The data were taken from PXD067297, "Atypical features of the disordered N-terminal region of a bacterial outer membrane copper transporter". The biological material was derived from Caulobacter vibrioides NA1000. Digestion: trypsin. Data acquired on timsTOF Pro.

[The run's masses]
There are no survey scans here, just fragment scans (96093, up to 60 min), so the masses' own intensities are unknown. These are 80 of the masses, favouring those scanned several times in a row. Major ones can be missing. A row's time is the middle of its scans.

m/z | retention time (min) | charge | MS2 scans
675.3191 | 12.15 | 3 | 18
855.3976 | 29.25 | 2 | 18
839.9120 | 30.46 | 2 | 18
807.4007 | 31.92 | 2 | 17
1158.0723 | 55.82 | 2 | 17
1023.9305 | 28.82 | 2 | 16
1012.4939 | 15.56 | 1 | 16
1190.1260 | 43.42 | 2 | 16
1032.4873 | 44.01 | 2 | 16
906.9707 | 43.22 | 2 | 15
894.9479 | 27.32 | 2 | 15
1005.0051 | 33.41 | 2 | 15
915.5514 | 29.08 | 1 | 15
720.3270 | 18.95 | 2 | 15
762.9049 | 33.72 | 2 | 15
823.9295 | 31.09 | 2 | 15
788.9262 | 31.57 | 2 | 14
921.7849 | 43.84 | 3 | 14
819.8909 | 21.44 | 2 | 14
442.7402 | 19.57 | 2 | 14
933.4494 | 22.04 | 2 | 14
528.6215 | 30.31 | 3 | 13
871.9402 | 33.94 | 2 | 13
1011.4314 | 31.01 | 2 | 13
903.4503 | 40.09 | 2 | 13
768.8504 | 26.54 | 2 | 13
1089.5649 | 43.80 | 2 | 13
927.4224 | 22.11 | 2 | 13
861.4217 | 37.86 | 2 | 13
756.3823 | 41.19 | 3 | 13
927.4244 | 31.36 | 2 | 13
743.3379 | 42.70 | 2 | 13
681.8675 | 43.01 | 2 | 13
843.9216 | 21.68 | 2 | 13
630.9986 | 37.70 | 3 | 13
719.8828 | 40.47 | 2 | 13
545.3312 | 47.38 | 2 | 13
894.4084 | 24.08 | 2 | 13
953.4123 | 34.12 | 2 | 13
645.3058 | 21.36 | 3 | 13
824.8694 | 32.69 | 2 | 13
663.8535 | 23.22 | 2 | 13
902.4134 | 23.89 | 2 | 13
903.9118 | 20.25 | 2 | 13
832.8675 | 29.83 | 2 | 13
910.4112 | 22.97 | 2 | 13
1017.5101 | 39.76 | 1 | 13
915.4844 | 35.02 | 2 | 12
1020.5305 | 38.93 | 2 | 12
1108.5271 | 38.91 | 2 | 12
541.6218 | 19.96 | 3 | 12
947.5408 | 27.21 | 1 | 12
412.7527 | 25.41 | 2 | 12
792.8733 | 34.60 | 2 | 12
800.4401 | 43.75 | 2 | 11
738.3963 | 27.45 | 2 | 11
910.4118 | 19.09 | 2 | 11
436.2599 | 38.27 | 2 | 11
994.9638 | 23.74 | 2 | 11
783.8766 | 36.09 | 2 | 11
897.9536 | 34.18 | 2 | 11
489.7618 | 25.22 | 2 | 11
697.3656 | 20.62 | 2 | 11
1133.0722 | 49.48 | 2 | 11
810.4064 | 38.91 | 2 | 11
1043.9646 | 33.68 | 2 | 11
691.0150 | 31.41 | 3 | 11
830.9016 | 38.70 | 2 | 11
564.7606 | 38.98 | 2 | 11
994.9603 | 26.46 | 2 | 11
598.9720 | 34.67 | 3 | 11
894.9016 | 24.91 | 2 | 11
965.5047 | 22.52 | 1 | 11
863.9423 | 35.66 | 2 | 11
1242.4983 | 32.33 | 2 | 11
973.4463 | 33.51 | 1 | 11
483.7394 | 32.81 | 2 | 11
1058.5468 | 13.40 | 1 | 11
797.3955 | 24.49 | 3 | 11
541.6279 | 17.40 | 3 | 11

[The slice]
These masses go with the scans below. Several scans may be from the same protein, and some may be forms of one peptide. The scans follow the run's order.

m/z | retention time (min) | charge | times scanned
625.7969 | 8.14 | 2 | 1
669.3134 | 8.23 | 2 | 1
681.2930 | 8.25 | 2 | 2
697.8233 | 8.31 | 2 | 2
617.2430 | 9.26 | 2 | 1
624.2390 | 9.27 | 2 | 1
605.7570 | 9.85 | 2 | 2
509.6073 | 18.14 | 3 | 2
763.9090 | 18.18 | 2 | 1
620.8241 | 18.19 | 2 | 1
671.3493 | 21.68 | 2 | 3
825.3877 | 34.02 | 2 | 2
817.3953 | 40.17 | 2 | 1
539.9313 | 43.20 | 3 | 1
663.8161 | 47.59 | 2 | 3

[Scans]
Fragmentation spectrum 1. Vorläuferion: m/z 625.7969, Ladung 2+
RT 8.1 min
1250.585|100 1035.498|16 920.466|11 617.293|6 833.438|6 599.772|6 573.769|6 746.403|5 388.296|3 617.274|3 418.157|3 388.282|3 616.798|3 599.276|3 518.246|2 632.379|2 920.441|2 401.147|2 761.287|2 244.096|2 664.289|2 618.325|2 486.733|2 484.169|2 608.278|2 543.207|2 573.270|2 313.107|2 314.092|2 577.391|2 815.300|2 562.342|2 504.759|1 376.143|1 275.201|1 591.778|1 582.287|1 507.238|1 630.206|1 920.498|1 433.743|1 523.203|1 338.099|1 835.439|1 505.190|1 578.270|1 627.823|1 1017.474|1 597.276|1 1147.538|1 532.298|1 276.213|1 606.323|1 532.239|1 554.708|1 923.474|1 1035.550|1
Shortlist:
1) SQDSSDQDLKK - almost certain
Source protein: aminomethyltransferase (gcvT, A0A0H3CD57)
Peak assignments: 388.296 y3, 418.157 b4, 505.190 b5, 518.246 y9++, 573.270 y10-H2O++, 573.769 y10-NH3++, 582.287 y10++, 616.798 parent-H2O++, 617.274 parent-NH3++, 746.403 y6, 833.438 y7, 920.466 y8, 1017.474 y9-H2O, 1035.498 y9, 1250.585 parent

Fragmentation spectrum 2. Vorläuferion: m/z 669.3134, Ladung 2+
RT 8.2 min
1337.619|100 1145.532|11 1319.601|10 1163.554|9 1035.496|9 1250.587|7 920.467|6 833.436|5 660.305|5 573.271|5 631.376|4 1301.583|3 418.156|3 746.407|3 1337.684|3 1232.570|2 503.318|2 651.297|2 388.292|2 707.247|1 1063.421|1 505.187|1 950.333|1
Compared with scan 1, the neutral mass is about 87.03 Da heavier. Shared peaks include that scan's y3, y6, y7, y8 and y9. Moved by the same mass: that scan's b4 to 505.187 (b5 here).
Shortlist:
1) SSQDSSDQDLKK - almost certain
Source protein: aminomethyltransferase (gcvT, A0A0H3CD57)
Peak assignments: 388.292 y3, 418.156 b4, 503.318 y4, 505.187 b5, 573.271 y10-H2O++, 631.376 y5, 660.305 parent-H2O++, 707.247 b7, 746.407 y6, 833.436 y7, 920.467 y8, 950.333 b9, 1035.496 y9, 1063.421 b10, 1163.554 y10, 1232.570 y11-H2O, 1250.587 y11, 1337.619 parent

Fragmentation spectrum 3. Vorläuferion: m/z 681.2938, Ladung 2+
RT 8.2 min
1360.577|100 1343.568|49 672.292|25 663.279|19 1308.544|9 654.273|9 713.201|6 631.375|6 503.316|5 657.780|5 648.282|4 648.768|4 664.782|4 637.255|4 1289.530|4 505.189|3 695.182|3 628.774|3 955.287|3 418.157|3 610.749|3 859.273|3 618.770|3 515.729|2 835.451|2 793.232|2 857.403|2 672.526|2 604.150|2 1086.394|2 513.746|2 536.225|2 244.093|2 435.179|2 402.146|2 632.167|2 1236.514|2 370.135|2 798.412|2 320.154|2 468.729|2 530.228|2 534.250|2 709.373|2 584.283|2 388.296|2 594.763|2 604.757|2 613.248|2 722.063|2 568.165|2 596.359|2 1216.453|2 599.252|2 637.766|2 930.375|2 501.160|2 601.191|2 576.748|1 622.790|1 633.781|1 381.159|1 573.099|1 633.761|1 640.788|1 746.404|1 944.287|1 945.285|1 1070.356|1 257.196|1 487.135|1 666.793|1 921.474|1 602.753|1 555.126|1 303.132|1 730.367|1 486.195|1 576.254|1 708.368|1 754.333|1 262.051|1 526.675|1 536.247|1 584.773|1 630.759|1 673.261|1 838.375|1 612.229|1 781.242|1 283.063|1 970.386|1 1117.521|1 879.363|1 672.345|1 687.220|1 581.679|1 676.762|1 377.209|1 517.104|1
Against scan 2, this peptide measures about 23.96 Da heavier. Shared peaks include that scan's b4, b5, y3, y4 and y5. Shifted by that mass: that scan's y7 to 857.403.
Shortlist:
1) SSQDSSDQDLKK plus an aluminium ion in place of three protons (+23.958 Da), site not determined - about even
Source protein: aminomethyltransferase (gcvT, A0A0H3CD57), if the peptide is right
Peak assignments: 257.196 y2-H2O, 303.132 b3, 388.296 y3, 418.157 b4, 503.316 y4, 505.189 b5, 530.228 y9++, 628.774 y11-H2O++, 631.375 y5, 637.766 y11++, 672.292 parent-H2O++, 713.201 b7-H2O, 857.403 y7, 859.273 b8, 1070.356 b10-NH3

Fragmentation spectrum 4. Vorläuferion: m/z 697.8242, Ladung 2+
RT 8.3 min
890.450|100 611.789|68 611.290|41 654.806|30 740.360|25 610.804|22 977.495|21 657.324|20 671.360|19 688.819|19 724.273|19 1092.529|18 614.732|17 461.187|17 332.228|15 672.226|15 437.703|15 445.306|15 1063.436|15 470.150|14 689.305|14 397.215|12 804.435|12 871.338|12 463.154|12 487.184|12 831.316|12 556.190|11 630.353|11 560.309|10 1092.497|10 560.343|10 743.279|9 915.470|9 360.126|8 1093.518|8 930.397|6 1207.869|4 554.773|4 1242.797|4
Compared with scan 2, this peptide measures about 57.02 Da heavier. Recurring here: that scan's b10. Shifted by that mass: scan 2's y3 to 445.306, y4 to 560.343, y7 to 890.450, y8 to 977.495, y9 to 1092.529.
Shortlist:
1) SSQDSSDQDLK[Carbamidomethyl]K - more likely than not
Source protein: aminomethyltransferase (gcvT, A0A0H3CD57), if the peptide is right
Peak assignments: 332.228 y2, 445.306 y3, 487.184 b5-H2O, 560.343 y4, 671.360 y5-NH3, 688.819 parent-H2O++, 689.305 parent-NH3++, 890.450 y7, 977.495 y8, 1063.436 b10, 1092.529 y9

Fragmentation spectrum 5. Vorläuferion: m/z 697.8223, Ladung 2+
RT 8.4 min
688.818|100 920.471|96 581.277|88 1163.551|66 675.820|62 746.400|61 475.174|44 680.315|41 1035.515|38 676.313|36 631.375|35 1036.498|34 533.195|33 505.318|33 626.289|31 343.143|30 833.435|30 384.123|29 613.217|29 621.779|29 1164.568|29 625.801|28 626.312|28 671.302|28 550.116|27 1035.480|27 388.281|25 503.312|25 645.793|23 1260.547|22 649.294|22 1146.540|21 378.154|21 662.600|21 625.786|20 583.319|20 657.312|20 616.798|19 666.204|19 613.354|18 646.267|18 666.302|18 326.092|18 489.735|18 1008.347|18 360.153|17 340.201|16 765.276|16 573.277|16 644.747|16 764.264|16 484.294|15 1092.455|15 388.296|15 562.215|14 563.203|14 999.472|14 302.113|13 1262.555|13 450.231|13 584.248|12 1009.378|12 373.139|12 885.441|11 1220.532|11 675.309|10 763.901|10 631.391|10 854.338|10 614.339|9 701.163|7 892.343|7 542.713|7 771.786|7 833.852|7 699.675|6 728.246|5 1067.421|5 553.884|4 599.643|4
Relative to scan 2, the neutral mass is about 57.02 Da heavier. Recurring here: scan 2's y3, y4, y5, y6, y7, y8, y9 and y10. Shifted by that mass: that scan's b4 to 475.174, b5 to 562.215, b7 to 764.264.
Shortlist:
1) [Carbamidomethyl]-SSQDSSDQDLKK - highly likely
Source protein: aminomethyltransferase (gcvT, A0A0H3CD57)
Peak assignments: 360.153 b3, 388.296 y3, 475.174 b4, 503.312 y4, 562.215 b5, 573.277 y10-H2O++, 614.339 y5-NH3, 616.798 y11-H2O++, 625.801 y11++, 631.375 y5, 688.818 parent-H2O++, 746.400 y6, 764.264 b7, 833.435 y7, 892.343 b8, 920.471 y8, 1035.480 y9, 1146.540 y10-NH3, 1163.551 y10

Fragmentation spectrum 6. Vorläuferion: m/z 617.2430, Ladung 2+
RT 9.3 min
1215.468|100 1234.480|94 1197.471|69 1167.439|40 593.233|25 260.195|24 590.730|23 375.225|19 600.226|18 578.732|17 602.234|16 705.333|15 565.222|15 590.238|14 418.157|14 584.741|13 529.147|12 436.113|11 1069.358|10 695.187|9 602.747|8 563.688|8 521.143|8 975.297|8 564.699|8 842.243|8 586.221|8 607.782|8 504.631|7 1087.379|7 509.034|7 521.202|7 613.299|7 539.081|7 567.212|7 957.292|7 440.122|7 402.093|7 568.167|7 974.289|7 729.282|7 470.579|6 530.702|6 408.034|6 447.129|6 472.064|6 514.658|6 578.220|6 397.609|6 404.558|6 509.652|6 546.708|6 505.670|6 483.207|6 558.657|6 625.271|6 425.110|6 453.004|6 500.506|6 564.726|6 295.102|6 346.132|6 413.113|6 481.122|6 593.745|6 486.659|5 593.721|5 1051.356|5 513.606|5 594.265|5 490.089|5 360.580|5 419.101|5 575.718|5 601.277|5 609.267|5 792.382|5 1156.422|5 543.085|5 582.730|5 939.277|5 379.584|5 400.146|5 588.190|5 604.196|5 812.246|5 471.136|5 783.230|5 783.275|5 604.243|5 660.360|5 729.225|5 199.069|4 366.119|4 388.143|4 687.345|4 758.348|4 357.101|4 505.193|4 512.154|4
Shortlist:
1) SSQDSSDQDLK, carrying an aluminium ion in place of three protons (+23.958 Da) at an undetermined site - about even
Source protein: aminomethyltransferase (gcvT, A0A0H3CD57), if the peptide is right
Peak assignments: 260.195 y2, 375.225 y3, 521.202 y9-H2O++, 529.147 b5, 564.726 y10-H2O++, 565.222 y10-NH3++, 601.277 y5-NH3, 705.333 y6, 792.382 y7, 842.243 b8-NH3, 974.289 b9, 975.297 b9 isotope, 1069.358 b10-H2O, 1087.379 b10

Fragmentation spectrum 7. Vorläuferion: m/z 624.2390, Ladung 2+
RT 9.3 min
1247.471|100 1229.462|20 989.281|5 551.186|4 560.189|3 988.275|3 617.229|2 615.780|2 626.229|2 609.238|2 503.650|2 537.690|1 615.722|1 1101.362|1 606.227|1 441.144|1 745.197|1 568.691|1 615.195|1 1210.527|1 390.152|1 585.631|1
Shortlist:
1) SSQDSSDQDLK with a calcium ion in place of two protons (+37.947 Da); the site is not settled - about even
Source protein: aminomethyltransferase (gcvT, A0A0H3CD57), if the peptide is right
Peak assignments: 615.722 parent-NH3++, 745.197 b7, 988.275 b9, 1101.362 b10, 1247.471 parent

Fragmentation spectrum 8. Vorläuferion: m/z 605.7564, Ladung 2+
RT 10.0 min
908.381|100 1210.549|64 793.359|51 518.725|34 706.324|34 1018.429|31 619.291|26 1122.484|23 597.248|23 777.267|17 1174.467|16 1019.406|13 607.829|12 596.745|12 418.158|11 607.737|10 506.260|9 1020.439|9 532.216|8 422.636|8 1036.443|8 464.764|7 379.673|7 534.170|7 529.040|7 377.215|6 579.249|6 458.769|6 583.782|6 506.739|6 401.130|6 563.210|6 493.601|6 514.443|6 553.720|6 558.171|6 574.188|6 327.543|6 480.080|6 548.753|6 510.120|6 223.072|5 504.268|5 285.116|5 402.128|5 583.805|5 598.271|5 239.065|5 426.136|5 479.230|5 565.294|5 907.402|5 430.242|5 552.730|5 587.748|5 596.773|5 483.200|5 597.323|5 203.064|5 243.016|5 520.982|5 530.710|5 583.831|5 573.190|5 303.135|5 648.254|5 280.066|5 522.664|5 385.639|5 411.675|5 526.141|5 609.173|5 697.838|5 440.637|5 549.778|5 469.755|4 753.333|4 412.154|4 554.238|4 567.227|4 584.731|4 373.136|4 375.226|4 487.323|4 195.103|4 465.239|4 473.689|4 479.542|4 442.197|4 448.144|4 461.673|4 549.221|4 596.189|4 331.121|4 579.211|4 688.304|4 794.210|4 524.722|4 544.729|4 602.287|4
Against scan 2, the neutral mass is about 127.11 Da lighter. Recurring here: scan 2's b4. Moved by the same mass: scan 2's y5 to 504.268 (y4 here), y6 to 619.291 (y5 here), y7 to 706.324 (y6 here), y8 to 793.359 (y7 here), y9 to 908.381 (y8 here).
Shortlist:
1) SSQDSSDQ[Deamidated]DLK - almost certain
Source protein: aminomethyltransferase (gcvT, A0A0H3CD57)
Peak assignments: 285.116 b3-H2O, 303.135 b3, 375.226 y3, 401.130 b4-NH3, 418.158 b4, 504.268 y4, 518.725 y9++, 553.720 y10-NH3++, 596.745 parent-H2O++, 597.248 parent-NH3++, 619.291 y5, 688.304 y6-H2O, 706.324 y6, 793.359 y7, 908.381 y8, 1018.429 y9-H2O, 1019.406 y9-NH3, 1036.443 y9

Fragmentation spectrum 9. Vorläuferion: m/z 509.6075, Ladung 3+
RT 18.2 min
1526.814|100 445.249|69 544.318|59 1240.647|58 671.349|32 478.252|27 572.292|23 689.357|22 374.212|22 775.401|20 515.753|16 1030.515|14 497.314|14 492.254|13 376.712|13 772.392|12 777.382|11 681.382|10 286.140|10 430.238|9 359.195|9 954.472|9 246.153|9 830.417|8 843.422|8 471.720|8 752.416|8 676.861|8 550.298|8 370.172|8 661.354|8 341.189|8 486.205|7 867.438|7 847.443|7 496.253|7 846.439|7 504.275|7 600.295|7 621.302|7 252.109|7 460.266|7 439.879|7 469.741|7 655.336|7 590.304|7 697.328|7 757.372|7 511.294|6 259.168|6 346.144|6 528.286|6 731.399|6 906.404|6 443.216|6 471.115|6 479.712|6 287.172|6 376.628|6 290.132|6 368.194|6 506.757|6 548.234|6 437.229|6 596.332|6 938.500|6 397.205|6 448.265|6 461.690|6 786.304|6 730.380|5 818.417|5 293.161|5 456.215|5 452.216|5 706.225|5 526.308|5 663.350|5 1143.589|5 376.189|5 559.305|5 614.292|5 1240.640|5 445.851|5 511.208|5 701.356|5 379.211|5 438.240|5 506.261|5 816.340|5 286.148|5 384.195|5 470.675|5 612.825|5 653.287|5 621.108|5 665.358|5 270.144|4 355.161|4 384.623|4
Shortlist:
1) K[Carbamidomethyl]TPLYDAHVAAGAR - more likely than not
2) [Carbamidomethyl]-KTPLYDAHVAAGAR - less likely
Source protein: aminomethyltransferase (gcvT, A0A0H3CD57)
Peak assignments (best match): 246.153 y2, 270.144 b2-NH3, 286.148 y3-NH3, 287.172 b2, 341.189 y7++, 368.194 y8-NH3++, 374.212 y4, 376.712 y8++, 379.211 AHVA internal, 445.249 y5, 492.254 b8++, 497.314 b4, 506.757 y10-H2O++, 515.753 y10++, 544.318 y6, 572.292 y11++, 612.825 b11++, 671.349 y13++, 676.861 b13++, 681.382 y7, 697.328 PLYDAH internal, 752.416 y8, 775.401 b6, 846.439 b7, 847.443 b7 isotope, 867.438 y9, 1030.515 y10, 1143.589 y11, 1240.640 y12, 1526.814 parent

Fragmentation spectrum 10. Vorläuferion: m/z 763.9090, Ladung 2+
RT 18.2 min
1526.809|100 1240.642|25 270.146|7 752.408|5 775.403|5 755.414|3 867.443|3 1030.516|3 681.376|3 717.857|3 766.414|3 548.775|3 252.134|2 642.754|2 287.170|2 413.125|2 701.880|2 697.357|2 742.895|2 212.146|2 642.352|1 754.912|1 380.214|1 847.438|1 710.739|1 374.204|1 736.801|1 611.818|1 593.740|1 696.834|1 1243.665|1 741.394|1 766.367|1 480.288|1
Shortlist:
1) K[Carbamidomethyl]TPLYDAHVAAGAR - less likely
2) [Carbamidomethyl]-KTPLYDAHVAAGAR - less likely
Source protein: aminomethyltransferase (gcvT, A0A0H3CD57), if the peptide is right
Peak assignments (best match): 270.146 b2-NH3, 287.170 b2, 374.204 PLY internal, 480.288 b4-NH3, 611.818 y12-H2O++, 642.352 b5-H2O, 681.376 y7, 752.408 y8, 754.912 parent-H2O++, 775.403 b6, 867.443 y9, 1030.516 y10, 1240.642 y12, 1526.809 parent

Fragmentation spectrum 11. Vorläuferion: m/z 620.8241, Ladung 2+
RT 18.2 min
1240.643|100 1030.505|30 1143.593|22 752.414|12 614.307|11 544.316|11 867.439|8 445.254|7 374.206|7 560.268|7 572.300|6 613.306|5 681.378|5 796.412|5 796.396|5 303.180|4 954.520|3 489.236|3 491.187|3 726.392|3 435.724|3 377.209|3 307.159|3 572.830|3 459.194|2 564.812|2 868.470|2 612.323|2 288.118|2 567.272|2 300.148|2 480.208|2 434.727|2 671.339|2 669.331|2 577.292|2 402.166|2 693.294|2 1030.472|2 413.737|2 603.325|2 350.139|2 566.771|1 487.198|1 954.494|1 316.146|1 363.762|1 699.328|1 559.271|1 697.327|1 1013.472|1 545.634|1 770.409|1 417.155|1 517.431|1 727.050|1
Shortlist:
1) PLYDAHVAAGAR - almost certain
Source protein: aminomethyltransferase (gcvT, A0A0H3CD57)
Peak assignments: 303.180 y3, 374.206 b3, 445.254 y5, 489.236 b4, 544.316 y6, 560.268 b5, 572.300 y11++, 612.323 parent-NH3++, 669.331 a6, 681.378 y7, 697.327 b6, 752.414 y8, 796.396 b7, 867.439 b8, 1013.472 y10-NH3, 1030.505 y10, 1143.593 y11, 1240.643 parent

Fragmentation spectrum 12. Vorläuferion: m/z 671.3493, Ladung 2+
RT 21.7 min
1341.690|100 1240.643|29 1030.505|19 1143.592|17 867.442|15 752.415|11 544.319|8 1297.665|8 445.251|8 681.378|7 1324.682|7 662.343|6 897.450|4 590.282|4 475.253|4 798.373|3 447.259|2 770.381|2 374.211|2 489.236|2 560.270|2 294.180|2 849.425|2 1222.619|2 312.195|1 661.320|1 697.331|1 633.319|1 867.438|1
Compared with scan 11, the neutral mass is about 101.05 Da heavier. The peaks in common include scan 11's y5, y6, y7, y8, y10 and y11. Moved by the same mass: that scan's b3 to 475.253 (b4 here), b4 to 590.282 (b5 here), b5 to 661.320 (b6 here), b6 to 798.373 (b7 here), b7 to 897.450 (b8 here).
Shortlist:
1) TPLYDAHVAAGAR - almost certain
Source protein: aminomethyltransferase (gcvT, A0A0H3CD57)
Peak assignments: 294.180 b3-H2O, 312.195 b3, 374.211 y4, 445.251 y5, 447.259 a4, 475.253 b4, 489.236 PLYD internal, 544.319 y6, 560.270 PLYDA internal, 590.282 b5, 633.319 a6, 661.320 b6, 662.343 parent-H2O++, 681.378 y7, 697.331 PLYDAH internal, 752.415 y8, 770.381 a7, 798.373 b7, 849.425 y9-H2O, 867.442 y9, 897.450 b8, 1030.505 y10, 1143.592 y11, 1240.643 y12, 1341.690 parent

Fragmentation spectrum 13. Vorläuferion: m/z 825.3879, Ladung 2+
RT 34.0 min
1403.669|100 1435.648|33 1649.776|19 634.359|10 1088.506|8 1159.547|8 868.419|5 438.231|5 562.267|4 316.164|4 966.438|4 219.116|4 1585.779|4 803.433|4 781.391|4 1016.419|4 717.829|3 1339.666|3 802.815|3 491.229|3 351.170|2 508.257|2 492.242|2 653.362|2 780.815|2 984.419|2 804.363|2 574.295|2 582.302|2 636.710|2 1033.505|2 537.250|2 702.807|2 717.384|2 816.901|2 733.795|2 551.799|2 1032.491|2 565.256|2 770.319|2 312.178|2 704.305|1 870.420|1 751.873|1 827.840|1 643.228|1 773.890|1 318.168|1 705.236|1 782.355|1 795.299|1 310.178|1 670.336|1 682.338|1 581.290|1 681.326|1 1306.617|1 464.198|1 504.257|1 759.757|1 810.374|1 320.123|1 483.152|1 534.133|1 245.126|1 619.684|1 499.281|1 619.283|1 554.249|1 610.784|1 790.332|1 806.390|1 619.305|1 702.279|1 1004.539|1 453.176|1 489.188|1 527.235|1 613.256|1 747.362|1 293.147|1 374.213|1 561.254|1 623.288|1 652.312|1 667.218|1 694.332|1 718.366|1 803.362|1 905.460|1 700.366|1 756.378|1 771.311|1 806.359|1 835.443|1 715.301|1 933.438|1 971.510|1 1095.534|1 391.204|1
Shortlist:
1) M[Oxidation]VPFAGYSM[Oxidation]PVQYK - almost certain
Source protein: aminomethyltransferase (gcvT, A0A0H3CD57)
Peak assignments: 219.116 a2, 293.147 y2-NH3, 310.178 y2, 316.164 a3, 438.231 y3, 491.229 b4, 562.267 b5, 619.283 b6, 634.359 y5, 751.873 y13++, 781.391 y6, 782.355 b7, 868.419 y7, 1016.419 b9, 1088.506 y9, 1159.547 y10, 1306.617 y11, 1339.666 y12-CH4SO, 1403.669 y12, 1649.776 parent

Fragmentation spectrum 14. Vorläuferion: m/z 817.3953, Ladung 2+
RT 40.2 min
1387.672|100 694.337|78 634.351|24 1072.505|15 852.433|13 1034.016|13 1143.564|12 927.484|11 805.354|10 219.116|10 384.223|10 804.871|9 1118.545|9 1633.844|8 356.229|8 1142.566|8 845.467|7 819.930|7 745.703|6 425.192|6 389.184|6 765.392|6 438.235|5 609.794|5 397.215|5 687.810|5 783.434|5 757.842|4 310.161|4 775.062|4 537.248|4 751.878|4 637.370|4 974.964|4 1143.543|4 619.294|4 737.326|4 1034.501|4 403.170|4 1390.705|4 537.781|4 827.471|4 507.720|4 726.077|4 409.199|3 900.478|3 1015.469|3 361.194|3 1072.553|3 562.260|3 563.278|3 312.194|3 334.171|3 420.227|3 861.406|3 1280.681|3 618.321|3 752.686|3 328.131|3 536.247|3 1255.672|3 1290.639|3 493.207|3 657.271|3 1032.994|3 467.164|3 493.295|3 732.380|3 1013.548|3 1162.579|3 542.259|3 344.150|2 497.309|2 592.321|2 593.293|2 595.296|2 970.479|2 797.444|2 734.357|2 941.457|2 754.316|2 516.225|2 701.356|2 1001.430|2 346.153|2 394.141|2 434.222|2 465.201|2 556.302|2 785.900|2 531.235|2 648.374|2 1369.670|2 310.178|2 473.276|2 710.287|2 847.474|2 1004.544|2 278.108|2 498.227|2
Relative to scan 13, this peptide measures about 15.99 Da lighter. The peaks in common include that scan's b5, b6, y2, y3 and y5. Moved by the same mass: that scan's y6 to 765.392, y7 to 852.433, y9 to 1072.505, y10 to 1143.543, y11 to 1290.639.
Shortlist:
1) M[Oxidation]VPFAGYSMPVQYK - almost certain
Source protein: aminomethyltransferase (gcvT, A0A0H3CD57)
Peak assignments: 219.116 a2, 310.178 y2, 420.227 y3-H2O, 438.235 y3, 536.247 PFAGY internal, 562.260 b5, 563.278 y10-H2O++, 619.294 b6, 634.351 y5, 694.337 y12++, 765.392 y6, 852.433 y7, 1072.505 y9, 1143.543 y10, 1290.639 y11, 1369.670 y12-H2O, 1387.672 y12

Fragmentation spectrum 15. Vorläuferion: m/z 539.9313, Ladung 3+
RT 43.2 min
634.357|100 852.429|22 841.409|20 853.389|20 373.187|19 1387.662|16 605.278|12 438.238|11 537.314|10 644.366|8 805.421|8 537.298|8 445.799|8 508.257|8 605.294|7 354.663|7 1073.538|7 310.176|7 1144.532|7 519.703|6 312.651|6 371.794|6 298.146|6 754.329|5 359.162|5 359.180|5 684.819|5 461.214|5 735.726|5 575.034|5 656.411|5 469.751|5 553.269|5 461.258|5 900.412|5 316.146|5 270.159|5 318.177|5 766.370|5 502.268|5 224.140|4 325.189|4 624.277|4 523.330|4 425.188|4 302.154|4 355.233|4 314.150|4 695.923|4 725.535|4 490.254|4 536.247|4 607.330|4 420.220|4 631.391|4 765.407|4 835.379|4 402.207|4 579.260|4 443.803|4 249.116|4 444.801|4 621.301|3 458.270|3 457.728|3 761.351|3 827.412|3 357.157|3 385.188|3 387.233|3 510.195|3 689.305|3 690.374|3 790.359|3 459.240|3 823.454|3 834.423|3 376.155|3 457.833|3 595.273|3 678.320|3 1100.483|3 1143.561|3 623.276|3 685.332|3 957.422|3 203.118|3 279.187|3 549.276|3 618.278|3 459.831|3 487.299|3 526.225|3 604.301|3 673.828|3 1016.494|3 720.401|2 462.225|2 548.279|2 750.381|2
Relative to scan 14, the neutral mass is about 16.00 Da lighter. The peaks in common include that scan's y2, y3, y5, y6, y7, y10 and y12.
Shortlist:
1) MVPFAGYSMPVQYK - almost certain
Source protein: aminomethyltransferase (gcvT, A0A0H3CD57)
Peak assignments: 203.118 a2, 310.176 y2, 325.189 PVQ internal, 373.187 PFAG internal, 438.238 y3, 508.257 y8++, 536.247 PFAGY internal, 537.298 y4, 634.357 y5, 685.332 y12-H2O++, 765.407 y6, 766.370 b7, 834.423 y7-H2O, 835.379 b8-H2O, 852.429 y7, 853.389 b8, 1143.561 y10, 1387.662 y12

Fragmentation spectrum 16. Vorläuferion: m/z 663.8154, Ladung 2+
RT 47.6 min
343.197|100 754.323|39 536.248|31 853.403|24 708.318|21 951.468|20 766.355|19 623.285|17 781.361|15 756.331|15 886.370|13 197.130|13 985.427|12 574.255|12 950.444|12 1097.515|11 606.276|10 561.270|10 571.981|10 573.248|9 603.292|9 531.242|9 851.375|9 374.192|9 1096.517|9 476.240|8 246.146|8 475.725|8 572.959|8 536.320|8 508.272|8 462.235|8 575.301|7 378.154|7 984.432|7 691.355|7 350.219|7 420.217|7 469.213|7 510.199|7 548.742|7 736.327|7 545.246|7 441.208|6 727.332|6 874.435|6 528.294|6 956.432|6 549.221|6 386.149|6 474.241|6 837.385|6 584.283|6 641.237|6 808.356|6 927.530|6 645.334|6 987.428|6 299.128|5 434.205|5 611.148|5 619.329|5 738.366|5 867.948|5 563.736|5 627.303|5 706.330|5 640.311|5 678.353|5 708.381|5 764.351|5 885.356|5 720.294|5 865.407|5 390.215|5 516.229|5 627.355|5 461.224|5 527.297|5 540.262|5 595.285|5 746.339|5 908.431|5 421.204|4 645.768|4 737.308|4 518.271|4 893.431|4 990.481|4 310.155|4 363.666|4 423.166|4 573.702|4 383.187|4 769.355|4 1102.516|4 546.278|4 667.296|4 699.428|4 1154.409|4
Compared with scan 15, this peptide measures about 291.16 Da lighter. Shared peaks include scan 15's b7 and b8. Moved by the same mass: scan 15's y4 to 246.146 (y2 here), y5 to 343.197 (y3 here), y6 to 474.241 (y4 here), y7 to 561.270 (y5 here), y12 to 1096.517 (y10 here).
Shortlist:
1) MVPFAGYSMPVQ - almost certain
Source protein: aminomethyltransferase (gcvT, A0A0H3CD57)
Peak assignments: 246.146 y2, 310.155 b3-H2O, 343.197 y3, 474.241 y4, 536.248 PFAGY internal, 546.278 b5, 561.270 y5, 575.301 a6, 603.292 b6, 623.285 PFAGYS internal, 706.330 y6-H2O, 738.366 a7, 766.355 b7, 781.361 y7, 853.403 b8, 984.432 b9, 1096.517 y10, 1097.515 y10 isotope

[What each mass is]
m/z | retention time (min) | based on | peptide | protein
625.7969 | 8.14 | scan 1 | SQDSSDQDLKK | gcvT
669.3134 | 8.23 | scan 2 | SSQDSSDQDLKK | gcvT
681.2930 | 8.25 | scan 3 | SSQDSSDQDLKK and an aluminium ion in place of three protons (+23.958 Da), position not fixed by the fragments (uncertain) | gcvT, if the peptide is right
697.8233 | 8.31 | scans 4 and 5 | [Carbamidomethyl]-SSQDSSDQDLKK | gcvT
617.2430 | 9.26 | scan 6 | SSQDSSDQDLK, carrying an aluminium ion in place of three protons (+23.958 Da) at an undetermined site (only a guess) | gcvT, if the peptide is right
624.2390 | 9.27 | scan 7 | SSQDSSDQDLK, carrying a calcium ion in place of two protons (+37.947 Da) at an undetermined site (only a guess) | gcvT, if the peptide is right
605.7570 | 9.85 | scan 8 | SSQDSSDQ[Deamidated]DLK | gcvT
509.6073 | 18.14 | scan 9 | K[Carbamidomethyl]TPLYDAHVAAGAR (site uncertain) | gcvT
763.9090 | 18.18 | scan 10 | K[Carbamidomethyl]TPLYDAHVAAGAR (only a guess) | gcvT, if the peptide is right
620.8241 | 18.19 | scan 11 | PLYDAHVAAGAR | gcvT
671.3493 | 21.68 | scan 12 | TPLYDAHVAAGAR | gcvT
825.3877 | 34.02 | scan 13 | M[Oxidation]VPFAGYSM[Oxidation]PVQYK | gcvT
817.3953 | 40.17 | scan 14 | M[Oxidation]VPFAGYSMPVQYK | gcvT
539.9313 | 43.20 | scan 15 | MVPFAGYSMPVQYK | gcvT
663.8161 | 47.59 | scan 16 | MVPFAGYSMPVQ | gcvT

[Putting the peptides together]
- Scans 1, 2, 5, 8, 9, 11, 12, 13, 14, 15 and 16: 8 peptides of aminomethyltransferase (gcvT, A0A0H3CD57). These scans cover residues 2-40 of its 375 residues. Scans 3, 4, 6, 7 and 10 may belong here too.